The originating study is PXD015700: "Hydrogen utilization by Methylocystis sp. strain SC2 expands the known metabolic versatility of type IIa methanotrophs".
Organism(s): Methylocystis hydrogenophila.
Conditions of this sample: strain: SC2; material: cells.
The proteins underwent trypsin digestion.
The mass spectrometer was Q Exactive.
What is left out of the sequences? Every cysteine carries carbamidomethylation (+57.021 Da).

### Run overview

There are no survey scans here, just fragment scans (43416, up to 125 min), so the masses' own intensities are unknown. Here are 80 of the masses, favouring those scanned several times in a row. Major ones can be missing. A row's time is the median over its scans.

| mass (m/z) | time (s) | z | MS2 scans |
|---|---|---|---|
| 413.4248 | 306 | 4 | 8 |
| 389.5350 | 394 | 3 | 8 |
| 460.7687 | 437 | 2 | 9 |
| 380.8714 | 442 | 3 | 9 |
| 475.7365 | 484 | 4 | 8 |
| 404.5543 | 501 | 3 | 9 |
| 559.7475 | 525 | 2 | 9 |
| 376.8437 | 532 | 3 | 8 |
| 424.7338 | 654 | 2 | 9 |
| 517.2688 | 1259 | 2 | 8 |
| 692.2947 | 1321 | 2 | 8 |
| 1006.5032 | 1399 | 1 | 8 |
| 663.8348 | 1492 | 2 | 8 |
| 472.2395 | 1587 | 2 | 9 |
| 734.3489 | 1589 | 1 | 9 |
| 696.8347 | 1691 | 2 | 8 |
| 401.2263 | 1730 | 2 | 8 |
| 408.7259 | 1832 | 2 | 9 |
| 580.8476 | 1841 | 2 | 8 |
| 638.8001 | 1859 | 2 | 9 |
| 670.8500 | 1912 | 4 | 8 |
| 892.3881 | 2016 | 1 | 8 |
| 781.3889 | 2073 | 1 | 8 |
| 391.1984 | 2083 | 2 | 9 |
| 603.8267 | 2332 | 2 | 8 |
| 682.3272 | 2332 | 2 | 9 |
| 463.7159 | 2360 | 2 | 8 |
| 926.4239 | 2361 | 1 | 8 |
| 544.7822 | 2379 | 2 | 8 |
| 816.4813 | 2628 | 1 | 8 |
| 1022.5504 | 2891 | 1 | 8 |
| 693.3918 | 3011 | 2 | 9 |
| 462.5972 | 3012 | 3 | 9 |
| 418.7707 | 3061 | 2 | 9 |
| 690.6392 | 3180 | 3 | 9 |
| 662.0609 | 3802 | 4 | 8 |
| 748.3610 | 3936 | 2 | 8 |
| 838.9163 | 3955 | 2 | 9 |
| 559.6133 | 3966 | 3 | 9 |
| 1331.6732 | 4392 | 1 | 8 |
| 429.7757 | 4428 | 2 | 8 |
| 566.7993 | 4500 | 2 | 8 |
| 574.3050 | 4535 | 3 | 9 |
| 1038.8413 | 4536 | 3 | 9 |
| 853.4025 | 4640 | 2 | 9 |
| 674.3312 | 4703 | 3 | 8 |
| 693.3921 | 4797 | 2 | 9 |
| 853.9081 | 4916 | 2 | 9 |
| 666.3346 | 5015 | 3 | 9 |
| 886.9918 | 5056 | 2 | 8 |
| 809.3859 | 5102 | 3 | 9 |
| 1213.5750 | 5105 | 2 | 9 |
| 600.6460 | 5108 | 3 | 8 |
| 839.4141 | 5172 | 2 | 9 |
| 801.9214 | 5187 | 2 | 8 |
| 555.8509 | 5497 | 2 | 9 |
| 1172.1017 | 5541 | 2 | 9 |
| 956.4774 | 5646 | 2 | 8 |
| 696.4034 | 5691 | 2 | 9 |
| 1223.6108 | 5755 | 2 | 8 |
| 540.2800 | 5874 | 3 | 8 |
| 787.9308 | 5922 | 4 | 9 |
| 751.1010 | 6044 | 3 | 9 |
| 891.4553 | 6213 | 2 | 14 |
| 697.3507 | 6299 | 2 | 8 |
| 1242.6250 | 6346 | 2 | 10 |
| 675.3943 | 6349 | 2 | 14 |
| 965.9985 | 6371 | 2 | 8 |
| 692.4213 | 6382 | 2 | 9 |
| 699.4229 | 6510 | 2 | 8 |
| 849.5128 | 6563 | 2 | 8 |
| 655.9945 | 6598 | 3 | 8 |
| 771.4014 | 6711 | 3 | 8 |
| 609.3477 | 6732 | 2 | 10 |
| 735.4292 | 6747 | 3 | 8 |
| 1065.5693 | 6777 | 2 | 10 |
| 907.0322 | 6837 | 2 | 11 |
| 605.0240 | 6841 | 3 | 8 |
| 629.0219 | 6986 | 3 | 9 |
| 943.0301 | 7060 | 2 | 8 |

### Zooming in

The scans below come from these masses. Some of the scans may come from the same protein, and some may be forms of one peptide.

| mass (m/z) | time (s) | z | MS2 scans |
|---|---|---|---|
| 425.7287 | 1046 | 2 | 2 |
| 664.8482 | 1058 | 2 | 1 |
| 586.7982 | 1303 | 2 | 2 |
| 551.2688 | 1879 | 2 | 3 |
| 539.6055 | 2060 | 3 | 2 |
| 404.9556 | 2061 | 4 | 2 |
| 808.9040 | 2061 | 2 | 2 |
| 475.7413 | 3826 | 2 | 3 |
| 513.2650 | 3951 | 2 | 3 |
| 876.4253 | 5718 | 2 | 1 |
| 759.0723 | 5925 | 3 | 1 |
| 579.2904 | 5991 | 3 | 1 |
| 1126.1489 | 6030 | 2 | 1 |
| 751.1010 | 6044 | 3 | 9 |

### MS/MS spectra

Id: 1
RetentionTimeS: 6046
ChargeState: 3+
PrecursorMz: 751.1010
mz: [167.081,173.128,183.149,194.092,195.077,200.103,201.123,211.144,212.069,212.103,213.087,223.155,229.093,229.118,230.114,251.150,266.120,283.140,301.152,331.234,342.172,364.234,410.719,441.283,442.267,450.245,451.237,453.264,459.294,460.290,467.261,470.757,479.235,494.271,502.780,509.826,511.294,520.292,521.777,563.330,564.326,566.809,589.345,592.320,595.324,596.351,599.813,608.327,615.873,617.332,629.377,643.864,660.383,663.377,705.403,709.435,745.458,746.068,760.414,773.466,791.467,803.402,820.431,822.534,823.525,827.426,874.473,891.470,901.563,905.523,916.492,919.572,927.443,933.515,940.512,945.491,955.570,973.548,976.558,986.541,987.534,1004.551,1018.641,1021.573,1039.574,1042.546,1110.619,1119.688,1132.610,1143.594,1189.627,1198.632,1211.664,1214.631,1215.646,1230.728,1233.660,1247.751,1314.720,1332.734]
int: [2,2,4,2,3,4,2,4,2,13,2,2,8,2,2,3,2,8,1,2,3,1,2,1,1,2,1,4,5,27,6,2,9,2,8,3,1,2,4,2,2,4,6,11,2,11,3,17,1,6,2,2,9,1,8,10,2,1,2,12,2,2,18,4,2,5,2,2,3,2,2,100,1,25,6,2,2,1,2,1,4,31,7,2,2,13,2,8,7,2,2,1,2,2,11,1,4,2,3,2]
Interpretation: NNIHIIDLAQTVPLLHQALK
ID confidence: firm
Protein: Small ribosomal subunit protein uS2 (rpsB, A0A3G8M3G0, Methylocystis rosea)
Matched peaks: 173.128 = int TV-28 | 183.149 = int PL-28 | 200.103 = int AQ | 201.123 = int TV | 211.144 = int PL | 212.069 = b2-17 | 212.103 = int QT-18 | 223.155 = int IH-28 | 229.093 = b2 | 229.118 = int ID | 230.114 = int QT | 251.150 = int IH | 283.140 = int AQT-18 | 301.152 = int AQT | 331.234 = y3 | 364.234 = int IHI | 410.719 = b7^2+ | 441.283 = y4-18 | 442.267 = y4-17 | 450.245 = int LHQA | 459.294 = y4 | 460.290 = y8^2+ | 467.261 = b8^2+ | 479.235 = b4 | 494.271 = b9-17^2+ | 502.780 = b9^2+ | 509.826 = y9^2+ | 564.326 = a5 | 566.809 = b10^2+ | 589.345 = int PLLHQ | 592.320 = b5 | 596.351 = y5 | 608.327 = b11-18^2+ | 617.332 = b11^2+ | 660.383 = int PLLHQA | 705.403 = b6 | 709.435 = y6 | 803.402 = b7-17 | 820.431 = b7 | 905.523 = a8 | 916.492 = b8-17 | 919.572 = y8 | 933.515 = b8 | 955.570 = y17^2+ | 976.558 = a9 | 986.541 = b9-18 | 987.534 = b9-17 | 1004.551 = b9 | 1018.641 = y9 | 1119.688 = y10 | 1132.610 = b10 | 1215.646 = b11-18 | 1230.728 = y11-17 | 1233.660 = b11 | 1247.751 = y11 | 1314.720 = b12-18 | 1332.734 = b12

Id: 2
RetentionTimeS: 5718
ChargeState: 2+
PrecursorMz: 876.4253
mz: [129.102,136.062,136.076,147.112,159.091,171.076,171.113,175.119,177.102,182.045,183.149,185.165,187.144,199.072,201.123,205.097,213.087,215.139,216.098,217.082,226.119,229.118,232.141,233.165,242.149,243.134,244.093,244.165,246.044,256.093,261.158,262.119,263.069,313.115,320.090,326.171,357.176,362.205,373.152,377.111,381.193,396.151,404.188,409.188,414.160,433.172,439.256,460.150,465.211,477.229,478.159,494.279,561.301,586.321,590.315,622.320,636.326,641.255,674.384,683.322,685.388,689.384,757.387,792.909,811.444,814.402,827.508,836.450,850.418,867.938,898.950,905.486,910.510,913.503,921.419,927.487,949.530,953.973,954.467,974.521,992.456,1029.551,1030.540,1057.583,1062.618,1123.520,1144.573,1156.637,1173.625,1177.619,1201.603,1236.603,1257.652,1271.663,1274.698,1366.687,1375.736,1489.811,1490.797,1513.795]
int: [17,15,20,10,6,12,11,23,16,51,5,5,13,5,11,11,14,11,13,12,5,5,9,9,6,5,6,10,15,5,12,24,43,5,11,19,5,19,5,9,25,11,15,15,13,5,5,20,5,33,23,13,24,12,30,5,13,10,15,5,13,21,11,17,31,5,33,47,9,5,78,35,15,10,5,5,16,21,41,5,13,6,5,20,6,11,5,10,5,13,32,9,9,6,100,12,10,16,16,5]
Interpretation: DM[Oxidation]GGTPDLIFVIDTNK
ID confidence: firm
Protein: Small ribosomal subunit protein uS2 (rpsB, A0A3G8M3G0, Methylocystis rosea)
Matched peaks: 129.102 = y1-18 | 147.112 = y1 | 199.072 = b2-64 | 216.098 = int GGT | 256.093 = b3-64 | 261.158 = y2 | 263.069 = b2 | 313.115 = b4-64 | 320.090 = b3 | 326.171 = int PDL | 362.205 = y3 | 377.111 = b4 | 414.160 = b5-64 | 439.256 = int PDLI | 460.150 = b5-18 | 477.229 = y4 | 478.159 = b5 | 586.321 = int PDLIF | 590.315 = y5 | 685.388 = int PDLIFV | 689.384 = y6 | 836.450 = y7 | 949.530 = y8 | 1062.618 = y9 | 1274.698 = y11 | 1375.736 = y12

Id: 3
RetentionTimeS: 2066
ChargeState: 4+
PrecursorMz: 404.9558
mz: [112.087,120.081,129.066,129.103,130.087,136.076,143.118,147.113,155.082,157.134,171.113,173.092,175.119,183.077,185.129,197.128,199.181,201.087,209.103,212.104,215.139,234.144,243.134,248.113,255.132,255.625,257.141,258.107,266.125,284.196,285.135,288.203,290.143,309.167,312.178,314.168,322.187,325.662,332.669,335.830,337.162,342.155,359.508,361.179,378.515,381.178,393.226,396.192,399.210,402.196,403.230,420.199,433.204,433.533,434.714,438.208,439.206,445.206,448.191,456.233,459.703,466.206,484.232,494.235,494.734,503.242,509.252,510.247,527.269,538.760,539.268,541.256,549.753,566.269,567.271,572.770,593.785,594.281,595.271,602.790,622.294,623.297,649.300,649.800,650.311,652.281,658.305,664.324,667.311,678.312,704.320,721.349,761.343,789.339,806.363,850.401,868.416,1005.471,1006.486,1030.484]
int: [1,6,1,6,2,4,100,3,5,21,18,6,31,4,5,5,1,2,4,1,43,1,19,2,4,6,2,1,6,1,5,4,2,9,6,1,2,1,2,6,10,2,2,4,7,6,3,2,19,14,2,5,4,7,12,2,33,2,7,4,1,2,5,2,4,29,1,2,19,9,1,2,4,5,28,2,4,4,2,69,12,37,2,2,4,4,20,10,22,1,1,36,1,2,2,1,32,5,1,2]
Interpretation: GLLEAGAHFGHQSHR
ID confidence: firm
Protein: Small ribosomal subunit protein uS2 (rpsB, A0A3G8M3G0, Methylocystis rosea)
Matched peaks: 112.087 = imm. R-17 | 120.081 = imm. F | 129.066 = int AG | 143.118 = a2 | 171.113 = b2 | 173.092 = int EA-28 | 175.119 = y1 | 183.077 = int EA-18 | 201.087 = int EA | 209.103 = int AH | 215.139 = int LE-28 | 243.134 = int LE | 255.132 = y4-18^2+ | 255.625 = y4-17^2+ | 257.141 = int HF-28 | 258.107 = int EAG | 266.125 = int HQ | 284.196 = b3 | 285.135 = int HF | 290.143 = y7^3+ | 312.178 = y2 | 332.669 = y5^2+ | 335.830 = y8^3+ | 337.162 = int AGAH | 342.155 = int HFG | 359.508 = y9^3+ | 361.179 = y6^2+ | 378.515 = y10^3+ | 399.210 = y3 | 402.196 = y11^3+ | 434.714 = y7^2+ | 445.206 = y12^3+ | 494.235 = y8-18^2+ | 494.734 = y8-17^2+ | 503.242 = y8^2+ | 509.252 = y4-18 | 510.247 = y4-17 | 527.269 = y4 | 538.760 = y9^2+ | 567.271 = y10^2+ | 593.785 = y11-18^2+ | 594.281 = y11-17^2+ | 602.790 = y11^2+ | 658.305 = y12-18^2+ | 664.324 = y5 | 667.311 = y12^2+ | 704.320 = y6-17 | 721.349 = y6 | 850.401 = y7-18 | 868.416 = y7 | 1005.471 = y8

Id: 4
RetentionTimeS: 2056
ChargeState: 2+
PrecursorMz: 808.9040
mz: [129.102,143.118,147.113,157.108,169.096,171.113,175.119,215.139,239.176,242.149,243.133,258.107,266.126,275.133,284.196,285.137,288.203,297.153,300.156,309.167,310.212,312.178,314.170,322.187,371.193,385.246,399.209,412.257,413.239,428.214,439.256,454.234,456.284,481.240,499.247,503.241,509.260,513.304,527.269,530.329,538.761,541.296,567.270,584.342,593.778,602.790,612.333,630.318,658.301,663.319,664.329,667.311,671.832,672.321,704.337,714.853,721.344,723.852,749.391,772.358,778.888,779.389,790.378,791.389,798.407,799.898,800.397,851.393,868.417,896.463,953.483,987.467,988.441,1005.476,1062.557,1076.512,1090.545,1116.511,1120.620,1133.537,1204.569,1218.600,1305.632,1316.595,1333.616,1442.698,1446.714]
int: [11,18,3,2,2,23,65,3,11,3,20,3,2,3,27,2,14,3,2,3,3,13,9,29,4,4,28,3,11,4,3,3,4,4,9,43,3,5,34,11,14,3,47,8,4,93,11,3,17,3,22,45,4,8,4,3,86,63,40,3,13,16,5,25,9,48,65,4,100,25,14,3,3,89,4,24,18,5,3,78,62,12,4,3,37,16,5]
Same neutral mass as scan 3, at another charge and at about the same time. Recurring here: scan 3's y6, y7, y8, y8^2+, y9^2+, y10^2+, y11^2+ and y12^2+.
Interpretation: GLLEAGAHFGHQSHR
ID confidence: firm
Protein: Small ribosomal subunit protein uS2 (rpsB, A0A3G8M3G0, Methylocystis rosea)
Matched peaks: 143.118 = a2 | 157.108 = y1-18 | 171.113 = b2 | 175.119 = y1 | 215.139 = int LE-28 | 243.133 = int LE | 258.107 = int EAG | 266.126 = int HQ | 284.196 = b3 | 285.137 = int HF | 312.178 = y2 | 314.170 = int LEA | 371.193 = int LEAG | 385.246 = a4 | 399.209 = y3 | 413.239 = b4 | 503.241 = y8^2+ | 509.260 = y4-18 | 513.304 = a6 | 527.269 = y4 | 538.761 = y9^2+ | 541.296 = b6 | 567.270 = y10^2+ | 584.342 = a7 | 593.778 = y11-18^2+ | 602.790 = y11^2+ | 612.333 = b7 | 658.301 = y12-18^2+ | 664.329 = y5 | 667.311 = y12^2+ | 714.853 = y13-18^2+ | 721.344 = y6 | 723.852 = y13^2+ | 749.391 = b8 | 799.898 = p-18^2+ | 800.397 = p-17^2+ | 851.393 = y7-17 | 868.417 = y7 | 896.463 = b9 | 953.483 = b10 | 987.467 = y8-18 | 988.441 = y8-17 | 1005.476 = y8 | 1076.512 = y9 | 1090.545 = b11 | 1116.511 = y10-17 | 1133.537 = y10 | 1204.569 = y11 | 1218.600 = b12 | 1305.632 = b13 | 1316.595 = y12-17 | 1333.616 = y12 | 1442.698 = b14

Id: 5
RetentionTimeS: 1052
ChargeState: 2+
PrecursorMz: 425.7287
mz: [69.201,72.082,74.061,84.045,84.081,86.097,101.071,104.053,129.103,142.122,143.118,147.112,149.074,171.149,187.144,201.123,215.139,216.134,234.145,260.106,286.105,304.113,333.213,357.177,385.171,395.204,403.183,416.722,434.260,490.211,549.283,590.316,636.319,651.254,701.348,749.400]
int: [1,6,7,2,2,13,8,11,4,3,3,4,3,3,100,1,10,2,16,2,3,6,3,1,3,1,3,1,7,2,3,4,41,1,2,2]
Interpretation: TISDTVSK
ID confidence: firm
Protein: Small ribosomal subunit protein uS2 (rpsB, A0A3G8M3G0, Methylocystis rosea)
Matched peaks: 72.082 = imm. V | 74.061 = a1 | 84.081 = imm. K-17 | 86.097 = imm. L/I | 129.103 = y1-18 | 147.112 = y1 | 187.144 = a2 | 201.123 = int IS | 215.139 = b2 | 216.134 = y2-18 | 234.145 = y2 | 286.105 = int SDT-18 | 304.113 = int SDT | 333.213 = y3 | 403.183 = int SDTV | 416.722 = p-18^2+ | 434.260 = y4 | 549.283 = y5 | 636.319 = y6 | 749.400 = y7

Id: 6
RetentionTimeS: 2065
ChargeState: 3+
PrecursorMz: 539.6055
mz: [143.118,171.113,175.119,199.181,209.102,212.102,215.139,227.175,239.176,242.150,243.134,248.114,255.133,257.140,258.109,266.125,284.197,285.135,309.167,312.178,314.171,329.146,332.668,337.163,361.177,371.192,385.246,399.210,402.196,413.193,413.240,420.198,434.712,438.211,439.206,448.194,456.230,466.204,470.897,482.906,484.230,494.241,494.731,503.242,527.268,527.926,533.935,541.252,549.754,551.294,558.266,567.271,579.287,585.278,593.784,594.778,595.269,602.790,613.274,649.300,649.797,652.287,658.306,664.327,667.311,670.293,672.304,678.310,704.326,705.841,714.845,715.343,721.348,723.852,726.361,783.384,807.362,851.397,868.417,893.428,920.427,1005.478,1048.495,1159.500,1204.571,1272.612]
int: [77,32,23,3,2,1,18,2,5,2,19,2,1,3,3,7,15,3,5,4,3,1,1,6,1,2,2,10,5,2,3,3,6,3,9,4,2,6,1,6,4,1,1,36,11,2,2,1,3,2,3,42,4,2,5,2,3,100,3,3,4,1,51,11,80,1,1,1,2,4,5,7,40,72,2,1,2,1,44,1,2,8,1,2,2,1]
Same neutral mass as scan 3, in a different charge state and at about the same time. Shared peaks include scan 3's y6^2+, y7, y7^2+, y8, y8^2+, y10^2+, y11^2+ and y12^2+.
Interpretation: GLLEAGAHFGHQSHR
ID confidence: firm
Protein: Small ribosomal subunit protein uS2 (rpsB, A0A3G8M3G0, Methylocystis rosea)
Matched peaks: 143.118 = a2 | 171.113 = b2 | 175.119 = y1 | 199.181 = int LL-28 | 209.102 = int AH | 215.139 = int LE-28 | 227.175 = int LL | 243.134 = int LE | 255.133 = y4-18^2+ | 257.140 = int HF-28 | 258.109 = int EAG | 266.125 = int HQ | 284.197 = b3 | 285.135 = int HF | 312.178 = y2 | 314.171 = int LEA | 329.146 = int EAGA | 332.668 = y5^2+ | 337.163 = int AGAH | 361.177 = y6^2+ | 371.192 = int LEAG | 385.246 = a4 | 399.210 = y3 | 413.193 = int GAHF | 413.240 = b4 | 434.712 = y7^2+ | 482.906 = y13^3+ | 494.241 = y8-18^2+ | 494.731 = y8-17^2+ | 503.242 = y8^2+ | 527.268 = y4 | 533.935 = p-17^3+ | 558.266 = y10-18^2+ | 567.271 = y10^2+ | 593.784 = y11-18^2+ | 602.790 = y11^2+ | 658.306 = y12-18^2+ | 664.327 = y5 | 667.311 = y12^2+ | 704.326 = y6-17 | 714.845 = y13-18^2+ | 715.343 = y13-17^2+ | 721.348 = y6 | 723.852 = y13^2+ | 851.397 = y7-17 | 868.417 = y7 | 1005.478 = y8 | 1204.571 = y11

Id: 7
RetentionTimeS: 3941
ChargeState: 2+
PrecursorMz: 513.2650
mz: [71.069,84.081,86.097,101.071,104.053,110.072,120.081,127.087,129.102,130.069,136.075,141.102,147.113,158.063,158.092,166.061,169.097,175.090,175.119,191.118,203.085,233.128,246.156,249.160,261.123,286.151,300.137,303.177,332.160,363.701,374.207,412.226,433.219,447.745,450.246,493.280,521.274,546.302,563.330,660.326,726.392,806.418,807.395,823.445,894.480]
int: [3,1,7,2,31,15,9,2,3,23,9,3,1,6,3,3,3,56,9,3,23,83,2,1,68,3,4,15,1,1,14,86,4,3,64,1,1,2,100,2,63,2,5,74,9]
Interpretation: MAP[Oxidation]FIFGAR
ID confidence: good
Protein: Small ribosomal subunit protein uS2 (rpsB, A0A3G8M3G0, Methylocystis rosea)
Matched peaks: 86.097 = imm. L/I | 104.053 = imm. M | 120.081 = imm. F | 158.092 = y1-17 | 175.090 = a2 | 175.119 = y1 | 203.085 = b2 | 233.128 = int P[Oxidation]F-28 | 246.156 = y2 | 261.123 = int P[Oxidation]F | 286.151 = y3-17 | 303.177 = y3 | 332.160 = int AP[Oxidation]F | 374.207 = int P[Oxidation]FI | 412.226 = y7^2+ | 433.219 = y4-17 | 447.745 = y8^2+ | 450.246 = y4 | 521.274 = int P[Oxidation]FIF | 546.302 = y5-17 | 563.330 = y5 | 806.418 = y7-17 | 823.445 = y7 | 894.480 = y8

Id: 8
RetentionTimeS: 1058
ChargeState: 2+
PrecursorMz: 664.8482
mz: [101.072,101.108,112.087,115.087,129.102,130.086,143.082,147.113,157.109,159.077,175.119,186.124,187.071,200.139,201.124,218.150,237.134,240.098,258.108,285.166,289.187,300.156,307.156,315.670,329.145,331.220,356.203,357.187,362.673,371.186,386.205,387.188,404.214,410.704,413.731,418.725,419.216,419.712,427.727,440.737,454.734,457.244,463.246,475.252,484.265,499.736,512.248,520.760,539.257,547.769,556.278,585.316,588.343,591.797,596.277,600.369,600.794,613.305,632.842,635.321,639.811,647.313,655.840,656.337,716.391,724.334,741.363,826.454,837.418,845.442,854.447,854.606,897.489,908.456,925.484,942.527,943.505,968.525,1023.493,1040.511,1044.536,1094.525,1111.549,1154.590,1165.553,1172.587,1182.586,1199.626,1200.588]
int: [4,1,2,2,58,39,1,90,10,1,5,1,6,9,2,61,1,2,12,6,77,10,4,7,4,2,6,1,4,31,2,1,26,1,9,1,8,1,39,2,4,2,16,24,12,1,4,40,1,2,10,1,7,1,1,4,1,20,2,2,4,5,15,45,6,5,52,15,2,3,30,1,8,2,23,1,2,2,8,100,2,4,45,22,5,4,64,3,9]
Interpretation: RQAQEQIADAAK
ID confidence: firm
Protein: Small ribosomal subunit protein uS2 (rpsB, A0A3G8M3G0, Methylocystis rosea)
Matched peaks: 101.072 = imm. Q | 101.108 = imm. K | 112.087 = imm. R-17 | 115.087 = int AA-28 | 129.102 = y1-18 | 130.086 = y1-17 | 143.082 = int AA | 147.113 = y1 | 159.077 = int AD-28 | 187.071 = int AD | 200.139 = y2-18 | 201.124 = y2-17 | 218.150 = y2 | 240.098 = int QE-18 | 258.108 = int QE | 285.166 = b2 | 289.187 = y3 | 300.156 = int IAD | 329.145 = int AQE | 356.203 = b3 | 362.673 = b6-17^2+ | 371.186 = b6^2+ | 386.205 = y4-18 | 387.188 = y4-17 | 404.214 = y4 | 418.725 = b7-18^2+ | 419.216 = b7-17^2+ | 427.727 = b7^2+ | 454.734 = b8-17^2+ | 457.244 = y5-18 | 463.246 = b8^2+ | 475.252 = y5 | 484.265 = b4 | 512.248 = b9-17^2+ | 520.760 = b9^2+ | 547.769 = b10-17^2+ | 556.278 = b10^2+ | 591.797 = b11^2+ | 596.277 = b5-17 | 613.305 = b5 | 655.840 = p-18^2+ | 656.337 = p-17^2+ | 716.391 = y7 | 724.334 = b6-17 | 741.363 = b6 | 826.454 = a7 | 837.418 = b7-17 | 845.442 = y8 | 854.447 = b7 | 897.489 = a8 | 908.456 = b8-17 | 925.484 = b8 | 1023.493 = b9-17 | 1040.511 = b9 | 1044.536 = y10 | 1094.525 = b10-17 | 1111.549 = b10 | 1154.590 = y11-18 | 1165.553 = b11-17 | 1172.587 = y11 | 1182.586 = b11

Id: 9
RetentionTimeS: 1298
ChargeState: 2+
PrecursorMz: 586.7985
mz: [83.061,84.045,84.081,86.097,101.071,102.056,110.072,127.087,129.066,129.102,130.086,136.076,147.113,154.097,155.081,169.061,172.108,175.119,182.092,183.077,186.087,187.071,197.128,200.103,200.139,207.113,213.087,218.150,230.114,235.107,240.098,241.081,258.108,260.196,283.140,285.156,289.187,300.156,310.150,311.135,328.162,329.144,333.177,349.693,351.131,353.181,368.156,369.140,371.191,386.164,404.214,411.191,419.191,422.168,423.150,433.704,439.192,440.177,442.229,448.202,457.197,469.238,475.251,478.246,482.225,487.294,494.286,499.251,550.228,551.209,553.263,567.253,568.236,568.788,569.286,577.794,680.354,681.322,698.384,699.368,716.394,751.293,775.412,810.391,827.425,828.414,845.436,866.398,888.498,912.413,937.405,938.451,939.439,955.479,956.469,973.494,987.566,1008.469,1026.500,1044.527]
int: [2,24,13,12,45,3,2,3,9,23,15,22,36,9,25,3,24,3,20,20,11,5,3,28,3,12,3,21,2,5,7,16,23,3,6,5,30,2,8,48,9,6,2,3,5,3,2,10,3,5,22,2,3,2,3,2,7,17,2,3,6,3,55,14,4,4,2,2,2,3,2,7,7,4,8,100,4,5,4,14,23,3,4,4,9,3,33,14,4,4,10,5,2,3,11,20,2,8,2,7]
Against scan 8, this peptide measures about 156.10 Da lighter. Recurring here: that scan's y1, y2, y3, y4, y5, y7, y8 and y10. Moved by the same mass: scan 8's b3 to 200.103 (b2 here), b4 to 328.162 (b3 here).
Interpretation: QAQEQIADAAK
ID confidence: firm
Protein: Small ribosomal subunit protein uS2 (rpsB, A0A3G8M3G0, Methylocystis rosea)
Matched peaks: 84.045 = imm. E-18 | 84.081 = imm. K-17 | 86.097 = imm. L/I | 101.071 = a1 | 102.056 = imm. E | 129.102 = y1-18 | 130.086 = y1-17 | 147.113 = y1 | 172.108 = a2 | 182.092 = b2-18 | 183.077 = b2-17 | 187.071 = int AD | 200.103 = b2 | 200.139 = y2-18 | 218.150 = y2 | 230.114 = int QE-28 | 240.098 = int QE-18 | 258.108 = int QE | 289.187 = y3 | 300.156 = int IAD | 310.150 = b3-18 | 311.135 = b3-17 | 328.162 = b3 | 329.144 = int AQE | 349.693 = y7-18^2+ | 353.181 = int EQI-18 | 368.156 = int QEQ-18 | 371.191 = int EQI | 386.164 = int QEQ | 404.214 = y4 | 439.192 = b4-18 | 440.177 = b4-17 | 442.229 = int EQIA | 475.251 = y5 | 478.246 = y9-18^2+ | 499.251 = int QEQI | 567.253 = b5-18 | 568.236 = b5-17 | 577.794 = p-18^2+ | 681.322 = b6-17 | 698.384 = y7-18 | 699.368 = y7-17 | 716.394 = y7 | 827.425 = y8-18 | 828.414 = y8-17 | 845.436 = y8 | 866.398 = b8-18 | 955.479 = y9-18 | 956.469 = y9-17 | 973.494 = y9 | 1008.469 = b10-18 | 1044.527 = y10

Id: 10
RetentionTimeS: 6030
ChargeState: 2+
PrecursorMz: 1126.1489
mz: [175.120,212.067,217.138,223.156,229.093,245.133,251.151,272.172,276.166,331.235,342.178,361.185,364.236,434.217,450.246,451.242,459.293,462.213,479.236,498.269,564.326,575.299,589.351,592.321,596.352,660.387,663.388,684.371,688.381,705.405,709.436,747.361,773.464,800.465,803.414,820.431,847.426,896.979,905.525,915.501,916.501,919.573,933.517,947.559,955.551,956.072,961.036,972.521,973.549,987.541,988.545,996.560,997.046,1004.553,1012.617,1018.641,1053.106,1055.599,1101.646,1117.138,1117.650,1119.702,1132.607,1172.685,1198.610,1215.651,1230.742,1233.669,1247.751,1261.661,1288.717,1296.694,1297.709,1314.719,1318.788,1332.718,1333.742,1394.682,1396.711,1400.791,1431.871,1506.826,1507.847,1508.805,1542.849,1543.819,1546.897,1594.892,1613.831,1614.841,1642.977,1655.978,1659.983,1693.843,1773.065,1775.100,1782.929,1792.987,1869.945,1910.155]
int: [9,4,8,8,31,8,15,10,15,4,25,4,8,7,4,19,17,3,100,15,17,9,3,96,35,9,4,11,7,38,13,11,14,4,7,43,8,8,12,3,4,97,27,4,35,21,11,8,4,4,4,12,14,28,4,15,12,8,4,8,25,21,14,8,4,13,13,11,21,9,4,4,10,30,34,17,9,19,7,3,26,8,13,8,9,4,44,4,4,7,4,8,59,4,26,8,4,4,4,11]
Same neutral mass as scan 1, in a different charge state and at about the same time. Shared peaks include that scan's b12, y3, y4, y5, y6, y8, y9 and y11.
Interpretation: NNIHIIDLAQTVPLLHQALK
ID confidence: firm
Protein: Small ribosomal subunit protein uS2 (rpsB, A0A3G8M3G0, Methylocystis rosea)
Matched peaks: 212.067 = b2-17 | 223.156 = int IH-28 | 229.093 = b2 | 251.151 = int IH | 331.235 = y3 | 342.178 = b3 | 364.236 = int IHI | 450.246 = int LHQA | 451.242 = a4 | 459.293 = y4 | 462.213 = b4-17 | 479.236 = b4 | 564.326 = a5 | 575.299 = b5-17 | 589.351 = int PLLHQ | 592.321 = b5 | 596.352 = y5 | 660.387 = int PLLHQA | 688.381 = b6-17 | 705.405 = b6 | 709.436 = y6 | 803.414 = b7-17 | 820.431 = b7 | 905.525 = a8 | 915.501 = b8-18 | 916.501 = b8-18 iso1 | 919.573 = y8 | 933.517 = b8 | 961.036 = b17^2+ | 996.560 = b18^2+ | 1004.553 = b9 | 1018.641 = y9 | 1053.106 = b19^2+ | 1117.138 = p-18^2+ | 1132.607 = b10 | 1215.651 = b11-18 | 1233.669 = b11 | 1247.751 = y11 | 1314.719 = b12-18 | 1318.788 = y12 | 1332.718 = b12 | 1431.871 = y13 | 1546.897 = y14 | 1659.983 = y15 | 1773.065 = y16
Probable co-eluting peptide: ASTSLLDPIHVEAYGQVSPLNQVATVSVPEPR [z=3] - 175.120 = y1 | 272.172 = y2 | 498.269 = y4 | 684.371 = y6 | 1296.694 = y12 | 1506.826 = y14

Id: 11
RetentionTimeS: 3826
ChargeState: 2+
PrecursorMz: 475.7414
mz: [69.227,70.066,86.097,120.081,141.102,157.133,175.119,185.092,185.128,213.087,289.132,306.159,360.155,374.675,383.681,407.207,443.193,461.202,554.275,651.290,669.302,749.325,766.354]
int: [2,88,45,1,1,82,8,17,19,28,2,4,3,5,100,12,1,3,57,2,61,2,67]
Interpretation: ALPDFTMR
ID confidence: firm
Protein: Small ribosomal subunit protein uS2 (rpsB, A0A3G8M3G0, Methylocystis rosea)
Matched peaks: 70.066 = imm. P | 86.097 = imm. L/I | 120.081 = imm. F | 157.133 = a2 | 175.119 = y1 | 185.092 = int PD-28 | 185.128 = b2 | 213.087 = int PD | 289.132 = y2-17 | 306.159 = y2 | 360.155 = int PDF | 374.675 = y6-18^2+ | 383.681 = y6^2+ | 407.207 = y3 | 461.202 = int PDFT | 554.275 = y4 | 651.290 = y5-18 | 669.302 = y5 | 749.325 = y6-17 | 766.354 = y6

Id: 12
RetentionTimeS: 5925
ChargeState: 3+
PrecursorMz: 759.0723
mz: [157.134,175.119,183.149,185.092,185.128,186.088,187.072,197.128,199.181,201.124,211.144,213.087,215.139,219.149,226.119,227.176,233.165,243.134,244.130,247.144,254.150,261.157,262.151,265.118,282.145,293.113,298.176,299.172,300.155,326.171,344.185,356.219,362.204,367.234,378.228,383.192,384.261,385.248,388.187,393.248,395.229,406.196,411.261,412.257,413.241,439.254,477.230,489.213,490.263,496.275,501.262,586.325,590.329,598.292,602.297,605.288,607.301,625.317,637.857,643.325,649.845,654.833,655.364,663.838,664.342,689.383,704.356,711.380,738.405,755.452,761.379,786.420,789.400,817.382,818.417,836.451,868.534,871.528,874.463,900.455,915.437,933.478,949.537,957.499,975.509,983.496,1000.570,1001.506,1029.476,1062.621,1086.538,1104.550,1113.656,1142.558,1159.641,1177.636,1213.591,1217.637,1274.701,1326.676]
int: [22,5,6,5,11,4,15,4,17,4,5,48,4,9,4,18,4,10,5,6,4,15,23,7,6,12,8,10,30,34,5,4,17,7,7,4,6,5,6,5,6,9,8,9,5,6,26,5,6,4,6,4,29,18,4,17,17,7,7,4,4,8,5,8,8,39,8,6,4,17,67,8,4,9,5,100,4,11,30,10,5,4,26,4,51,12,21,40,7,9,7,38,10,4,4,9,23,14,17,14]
Against scan 2, the neutral mass is about 523.36 Da heavier. Shared peaks include scan 2's y2, y3, y4, y6, y7, y8, y9 and y11. Moved by the same mass: that scan's b2 to 786.420 (b8 here), b4 to 900.455 (b10 here), b5 to 1001.506 (b11 here).
Interpretation: ALGGIKDMGGTPDLIFVIDTNK
ID confidence: firm
Protein: Small ribosomal subunit protein uS2 (rpsB, A0A3G8M3G0, Methylocystis rosea)
Matched peaks: 157.134 = a2 | 185.128 = b2 | 244.130 = y2-17 | 261.157 = y2 | 299.172 = b4 | 326.171 = int PDL | 362.204 = y3 | 384.261 = a5 | 412.257 = b5 | 439.254 = int PDLI | 477.230 = y4 | 501.262 = b11^2+ | 586.325 = int PDLIF | 598.292 = b13-18^2+ | 607.301 = b13^2+ | 637.857 = y11^2+ | 654.833 = b14-18^2+ | 663.838 = b14^2+ | 664.342 = b14^2+ iso1 | 689.383 = y6 | 711.380 = b15-18^2+ | 786.420 = b8 | 836.451 = y7 | 900.455 = b10 | 949.537 = y8 | 957.499 = b19^2+ | 983.496 = b11-18 | 1001.506 = b11 | 1062.621 = y9 | 1159.641 = y10-18 | 1177.636 = y10 | 1213.591 = b13 | 1274.701 = y11 | 1326.676 = b14
Probable co-eluting peptide: EGLLETLGVDLDSR [z=2] - 175.119 = y1 | 187.072 = b2 | 262.151 = y2 | 300.155 = b3 | 413.241 = b4 | 490.263 = y4 | 605.288 = y5 | 704.356 = y6 | 761.379 = y7 | 874.463 = y8 | 975.509 = y9 | 1104.550 = y10 | 1217.637 = y11

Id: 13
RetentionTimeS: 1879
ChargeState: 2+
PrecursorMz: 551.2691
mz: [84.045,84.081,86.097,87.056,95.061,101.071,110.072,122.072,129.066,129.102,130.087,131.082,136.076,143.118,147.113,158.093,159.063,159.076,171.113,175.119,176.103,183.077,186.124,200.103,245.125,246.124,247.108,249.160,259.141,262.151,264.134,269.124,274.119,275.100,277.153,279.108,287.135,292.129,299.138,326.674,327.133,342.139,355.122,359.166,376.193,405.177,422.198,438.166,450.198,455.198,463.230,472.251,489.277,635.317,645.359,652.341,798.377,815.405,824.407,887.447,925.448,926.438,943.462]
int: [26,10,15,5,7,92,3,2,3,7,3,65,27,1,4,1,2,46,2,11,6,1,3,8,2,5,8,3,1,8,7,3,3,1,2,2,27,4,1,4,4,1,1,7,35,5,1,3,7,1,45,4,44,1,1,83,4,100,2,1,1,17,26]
Interpretation: SAQYYINSR
ID confidence: firm
Protein: Small ribosomal subunit protein uS2 (rpsB, A0A3G8M3G0, Methylocystis rosea)
Matched peaks: 84.045 = imm. Q-17 | 86.097 = imm. L/I | 87.056 = imm. N | 101.071 = imm. Q | 131.082 = a2 | 136.076 = imm. Y | 158.093 = y1-17 | 159.076 = b2 | 175.119 = y1 | 200.103 = int AQ | 245.125 = y2-17 | 249.160 = int YI-28 | 259.141 = a3 | 262.151 = y2 | 264.134 = int QY-28 | 269.124 = b3-18 | 277.153 = int YI | 287.135 = b3 | 292.129 = int QY | 299.138 = int YY-28 | 326.674 = y5^2+ | 327.133 = int YY | 359.166 = y3-17 | 376.193 = y3 | 450.198 = b4 | 463.230 = y7-18^2+ | 472.251 = y4-17 | 489.277 = y4 | 635.317 = y5-17 | 652.341 = y5 | 798.377 = y6-17 | 815.405 = y6 | 925.448 = y7-18 | 926.438 = y7-17 | 943.462 = y7

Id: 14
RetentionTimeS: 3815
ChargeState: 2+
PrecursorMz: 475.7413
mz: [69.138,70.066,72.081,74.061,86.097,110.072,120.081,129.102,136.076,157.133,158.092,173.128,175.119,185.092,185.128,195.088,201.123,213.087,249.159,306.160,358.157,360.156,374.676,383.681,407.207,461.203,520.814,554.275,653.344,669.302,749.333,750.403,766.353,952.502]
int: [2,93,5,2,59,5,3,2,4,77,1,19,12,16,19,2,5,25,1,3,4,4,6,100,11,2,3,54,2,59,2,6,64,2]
Same precursor as scan 11 and at about the same time. The peaks in common include that scan's b2, y1, y2, y3, y4, y5, y6 and y6^2+.
Interpretation: ALPDFTMR
ID confidence: firm
Protein: Small ribosomal subunit protein uS2 (rpsB, A0A3G8M3G0, Methylocystis rosea)
Matched peaks: 70.066 = imm. P | 74.061 = imm. T | 86.097 = imm. L/I | 120.081 = imm. F | 157.133 = a2 | 158.092 = y1-17 | 175.119 = y1 | 185.092 = int PD-28 | 185.128 = b2 | 213.087 = int PD | 306.160 = y2 | 360.156 = int PDF | 374.676 = y6-18^2+ | 383.681 = y6^2+ | 407.207 = y3 | 461.203 = int PDFT | 554.275 = y4 | 669.302 = y5 | 749.333 = y6-17 | 766.353 = y6

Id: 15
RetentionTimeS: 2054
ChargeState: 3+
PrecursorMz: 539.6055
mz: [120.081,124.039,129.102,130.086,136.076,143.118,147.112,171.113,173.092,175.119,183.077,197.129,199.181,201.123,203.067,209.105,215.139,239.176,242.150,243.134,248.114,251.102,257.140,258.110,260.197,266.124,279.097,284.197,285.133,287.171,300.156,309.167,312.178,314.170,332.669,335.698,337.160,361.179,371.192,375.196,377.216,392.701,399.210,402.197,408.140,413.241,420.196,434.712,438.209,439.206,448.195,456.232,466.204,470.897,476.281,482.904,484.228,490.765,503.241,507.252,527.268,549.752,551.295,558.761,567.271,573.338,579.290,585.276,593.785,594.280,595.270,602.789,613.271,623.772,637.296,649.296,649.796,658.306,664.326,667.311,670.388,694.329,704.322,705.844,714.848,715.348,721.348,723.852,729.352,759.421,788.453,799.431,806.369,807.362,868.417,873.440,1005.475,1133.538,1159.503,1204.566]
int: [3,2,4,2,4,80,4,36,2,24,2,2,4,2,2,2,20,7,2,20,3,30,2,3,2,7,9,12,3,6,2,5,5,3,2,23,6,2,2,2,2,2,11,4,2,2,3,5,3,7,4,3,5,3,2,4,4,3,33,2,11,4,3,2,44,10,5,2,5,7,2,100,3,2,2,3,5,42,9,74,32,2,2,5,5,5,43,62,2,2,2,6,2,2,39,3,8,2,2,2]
The same precursor as scan 6 and at about the same time. The peaks in common include that scan's y8, y8^2+, y10^2+, y11, y11^2+, y12^2+, y13^2+ and y13^3+.
Interpretation: GLLEAGAHFGHQSHR
ID confidence: firm
Protein: Small ribosomal subunit protein uS2 (rpsB, A0A3G8M3G0, Methylocystis rosea)
Matched peaks: 120.081 = imm. F | 143.118 = a2 | 171.113 = b2 | 175.119 = y1 | 209.105 = int AH | 215.139 = int LE-28 | 243.134 = int LE | 257.140 = int HF-28 | 258.110 = int EAG | 266.124 = int HQ | 284.197 = b3 | 285.133 = int HF | 312.178 = y2 | 314.170 = int LEA | 332.669 = y5^2+ | 337.160 = int AGAH | 361.179 = y6^2+ | 371.192 = int LEAG | 375.196 = b8^2+ | 399.210 = y3 | 413.241 = b4 | 434.712 = y7^2+ | 482.904 = y13^3+ | 503.241 = y8^2+ | 527.268 = y4 | 558.761 = y10-17^2+ | 567.271 = y10^2+ | 593.785 = y11-18^2+ | 594.280 = y11-17^2+ | 602.789 = y11^2+ | 658.306 = y12-18^2+ | 664.326 = y5 | 667.311 = y12^2+ | 704.322 = y6-17 | 714.848 = y13-18^2+ | 715.348 = y13-18^2+ iso1 | 721.348 = y6 | 723.852 = y13^2+ | 868.417 = y7 | 1005.475 = y8 | 1133.538 = y10 | 1204.566 = y11
Probable co-eluting peptide: DYEPPVTTR [z=2] - 279.097 = b2 | 377.216 = y3 | 408.140 = b3 | 476.281 = y4 | 573.338 = y5 | 670.388 = y6 | 799.431 = y7

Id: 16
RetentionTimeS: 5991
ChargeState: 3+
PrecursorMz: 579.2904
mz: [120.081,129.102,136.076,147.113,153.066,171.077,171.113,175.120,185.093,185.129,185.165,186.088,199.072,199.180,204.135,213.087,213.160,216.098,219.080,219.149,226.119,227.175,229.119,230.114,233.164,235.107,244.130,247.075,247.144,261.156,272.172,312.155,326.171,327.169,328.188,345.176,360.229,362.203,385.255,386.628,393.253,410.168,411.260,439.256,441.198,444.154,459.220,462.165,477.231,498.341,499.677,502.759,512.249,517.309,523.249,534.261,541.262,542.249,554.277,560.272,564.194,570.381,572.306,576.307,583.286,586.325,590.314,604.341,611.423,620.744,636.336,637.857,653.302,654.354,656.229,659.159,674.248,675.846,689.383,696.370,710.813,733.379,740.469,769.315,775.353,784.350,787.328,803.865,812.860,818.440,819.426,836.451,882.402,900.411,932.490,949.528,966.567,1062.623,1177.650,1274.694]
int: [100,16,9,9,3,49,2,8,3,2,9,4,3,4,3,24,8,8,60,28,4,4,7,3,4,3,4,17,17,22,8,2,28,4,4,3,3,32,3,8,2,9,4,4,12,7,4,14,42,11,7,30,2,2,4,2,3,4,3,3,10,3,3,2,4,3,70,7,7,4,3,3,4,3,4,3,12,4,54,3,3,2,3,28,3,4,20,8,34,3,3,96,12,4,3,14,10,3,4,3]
Compared with scan 2, this peptide measures about 15.99 Da lighter. The peaks in common include scan 2's y3, y4, y5, y6, y7, y8, y9 and y11. Shifted by that mass: that scan's b2 to 247.075, b5 to 462.165.
Interpretation: DMGGTPDLIFVIDTNK
ID confidence: firm
Protein: Small ribosomal subunit protein uS2 (rpsB, A0A3G8M3G0, Methylocystis rosea)
Matched peaks: 120.081 = imm. F | 129.102 = y1-18 | 147.113 = y1 | 185.093 = int PD-28 | 185.165 = int VI-28 | 199.180 = int LI-28 | 213.087 = int PD | 213.160 = int VI | 216.098 = int TN | 219.080 = a2 | 219.149 = int FV-28 | 227.175 = int LI | 229.119 = int DL | 230.114 = y4-18^2+ | 244.130 = y2-17 | 247.075 = b2 | 247.144 = int FV | 261.156 = y2 | 326.171 = int PDL | 328.188 = int VID | 345.176 = y3-17 | 360.229 = int IFV | 362.203 = y3 | 439.256 = int PDLI | 444.154 = b5-18 | 459.220 = y4-18 | 462.165 = b5 | 477.231 = y4 | 572.306 = y5-18 | 586.325 = int PDLIF | 590.314 = y5 | 637.857 = y11^2+ | 656.229 = b7-18 | 674.248 = b7 | 689.383 = y6 | 769.315 = b8-18 | 787.328 = b8 | 818.440 = y7-18 | 819.426 = y7-17 | 836.451 = y7 | 882.402 = b9-18 | 900.411 = b9 | 949.528 = y8 | 1062.623 = y9 | 1177.650 = y10 | 1274.694 = y11

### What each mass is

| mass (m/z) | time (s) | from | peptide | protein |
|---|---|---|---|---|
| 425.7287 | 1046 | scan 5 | TISDTVSK | rpsB |
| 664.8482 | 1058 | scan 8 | RQAQEQIADAAK | rpsB |
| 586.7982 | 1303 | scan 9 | QAQEQIADAAK | rpsB |
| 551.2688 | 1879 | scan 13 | SAQYYINSR | rpsB |
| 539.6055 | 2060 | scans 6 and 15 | GLLEAGAHFGHQSHR | rpsB |
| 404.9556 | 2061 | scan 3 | GLLEAGAHFGHQSHR | rpsB |
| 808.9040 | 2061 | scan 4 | GLLEAGAHFGHQSHR | rpsB |
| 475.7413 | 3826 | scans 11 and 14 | ALPDFTMR | rpsB |
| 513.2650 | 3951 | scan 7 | MAP[Oxidation]FIFGAR | rpsB |
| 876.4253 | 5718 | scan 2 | DM[Oxidation]GGTPDLIFVIDTNK | rpsB |
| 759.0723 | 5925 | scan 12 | ALGGIKDMGGTPDLIFVIDTNK | rpsB |
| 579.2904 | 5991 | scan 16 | DMGGTPDLIFVIDTNK | rpsB |
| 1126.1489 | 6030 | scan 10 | NNIHIIDLAQTVPLLHQALK | rpsB |
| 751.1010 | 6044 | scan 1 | NNIHIIDLAQTVPLLHQALK | rpsB |

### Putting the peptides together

- Scans 1, 2, 3, 4, 5, 6, 7, 8, 9, 10, 11, 12, 13, 14, 15 and 16: 10 peptides of Small ribosomal subunit protein uS2 (rpsB, A0A3G8M3G0, Methylocystis rosea). These scans cover residues 2-24, 29-65, 76-87, 89-97 and 148-169 of its 350 residues.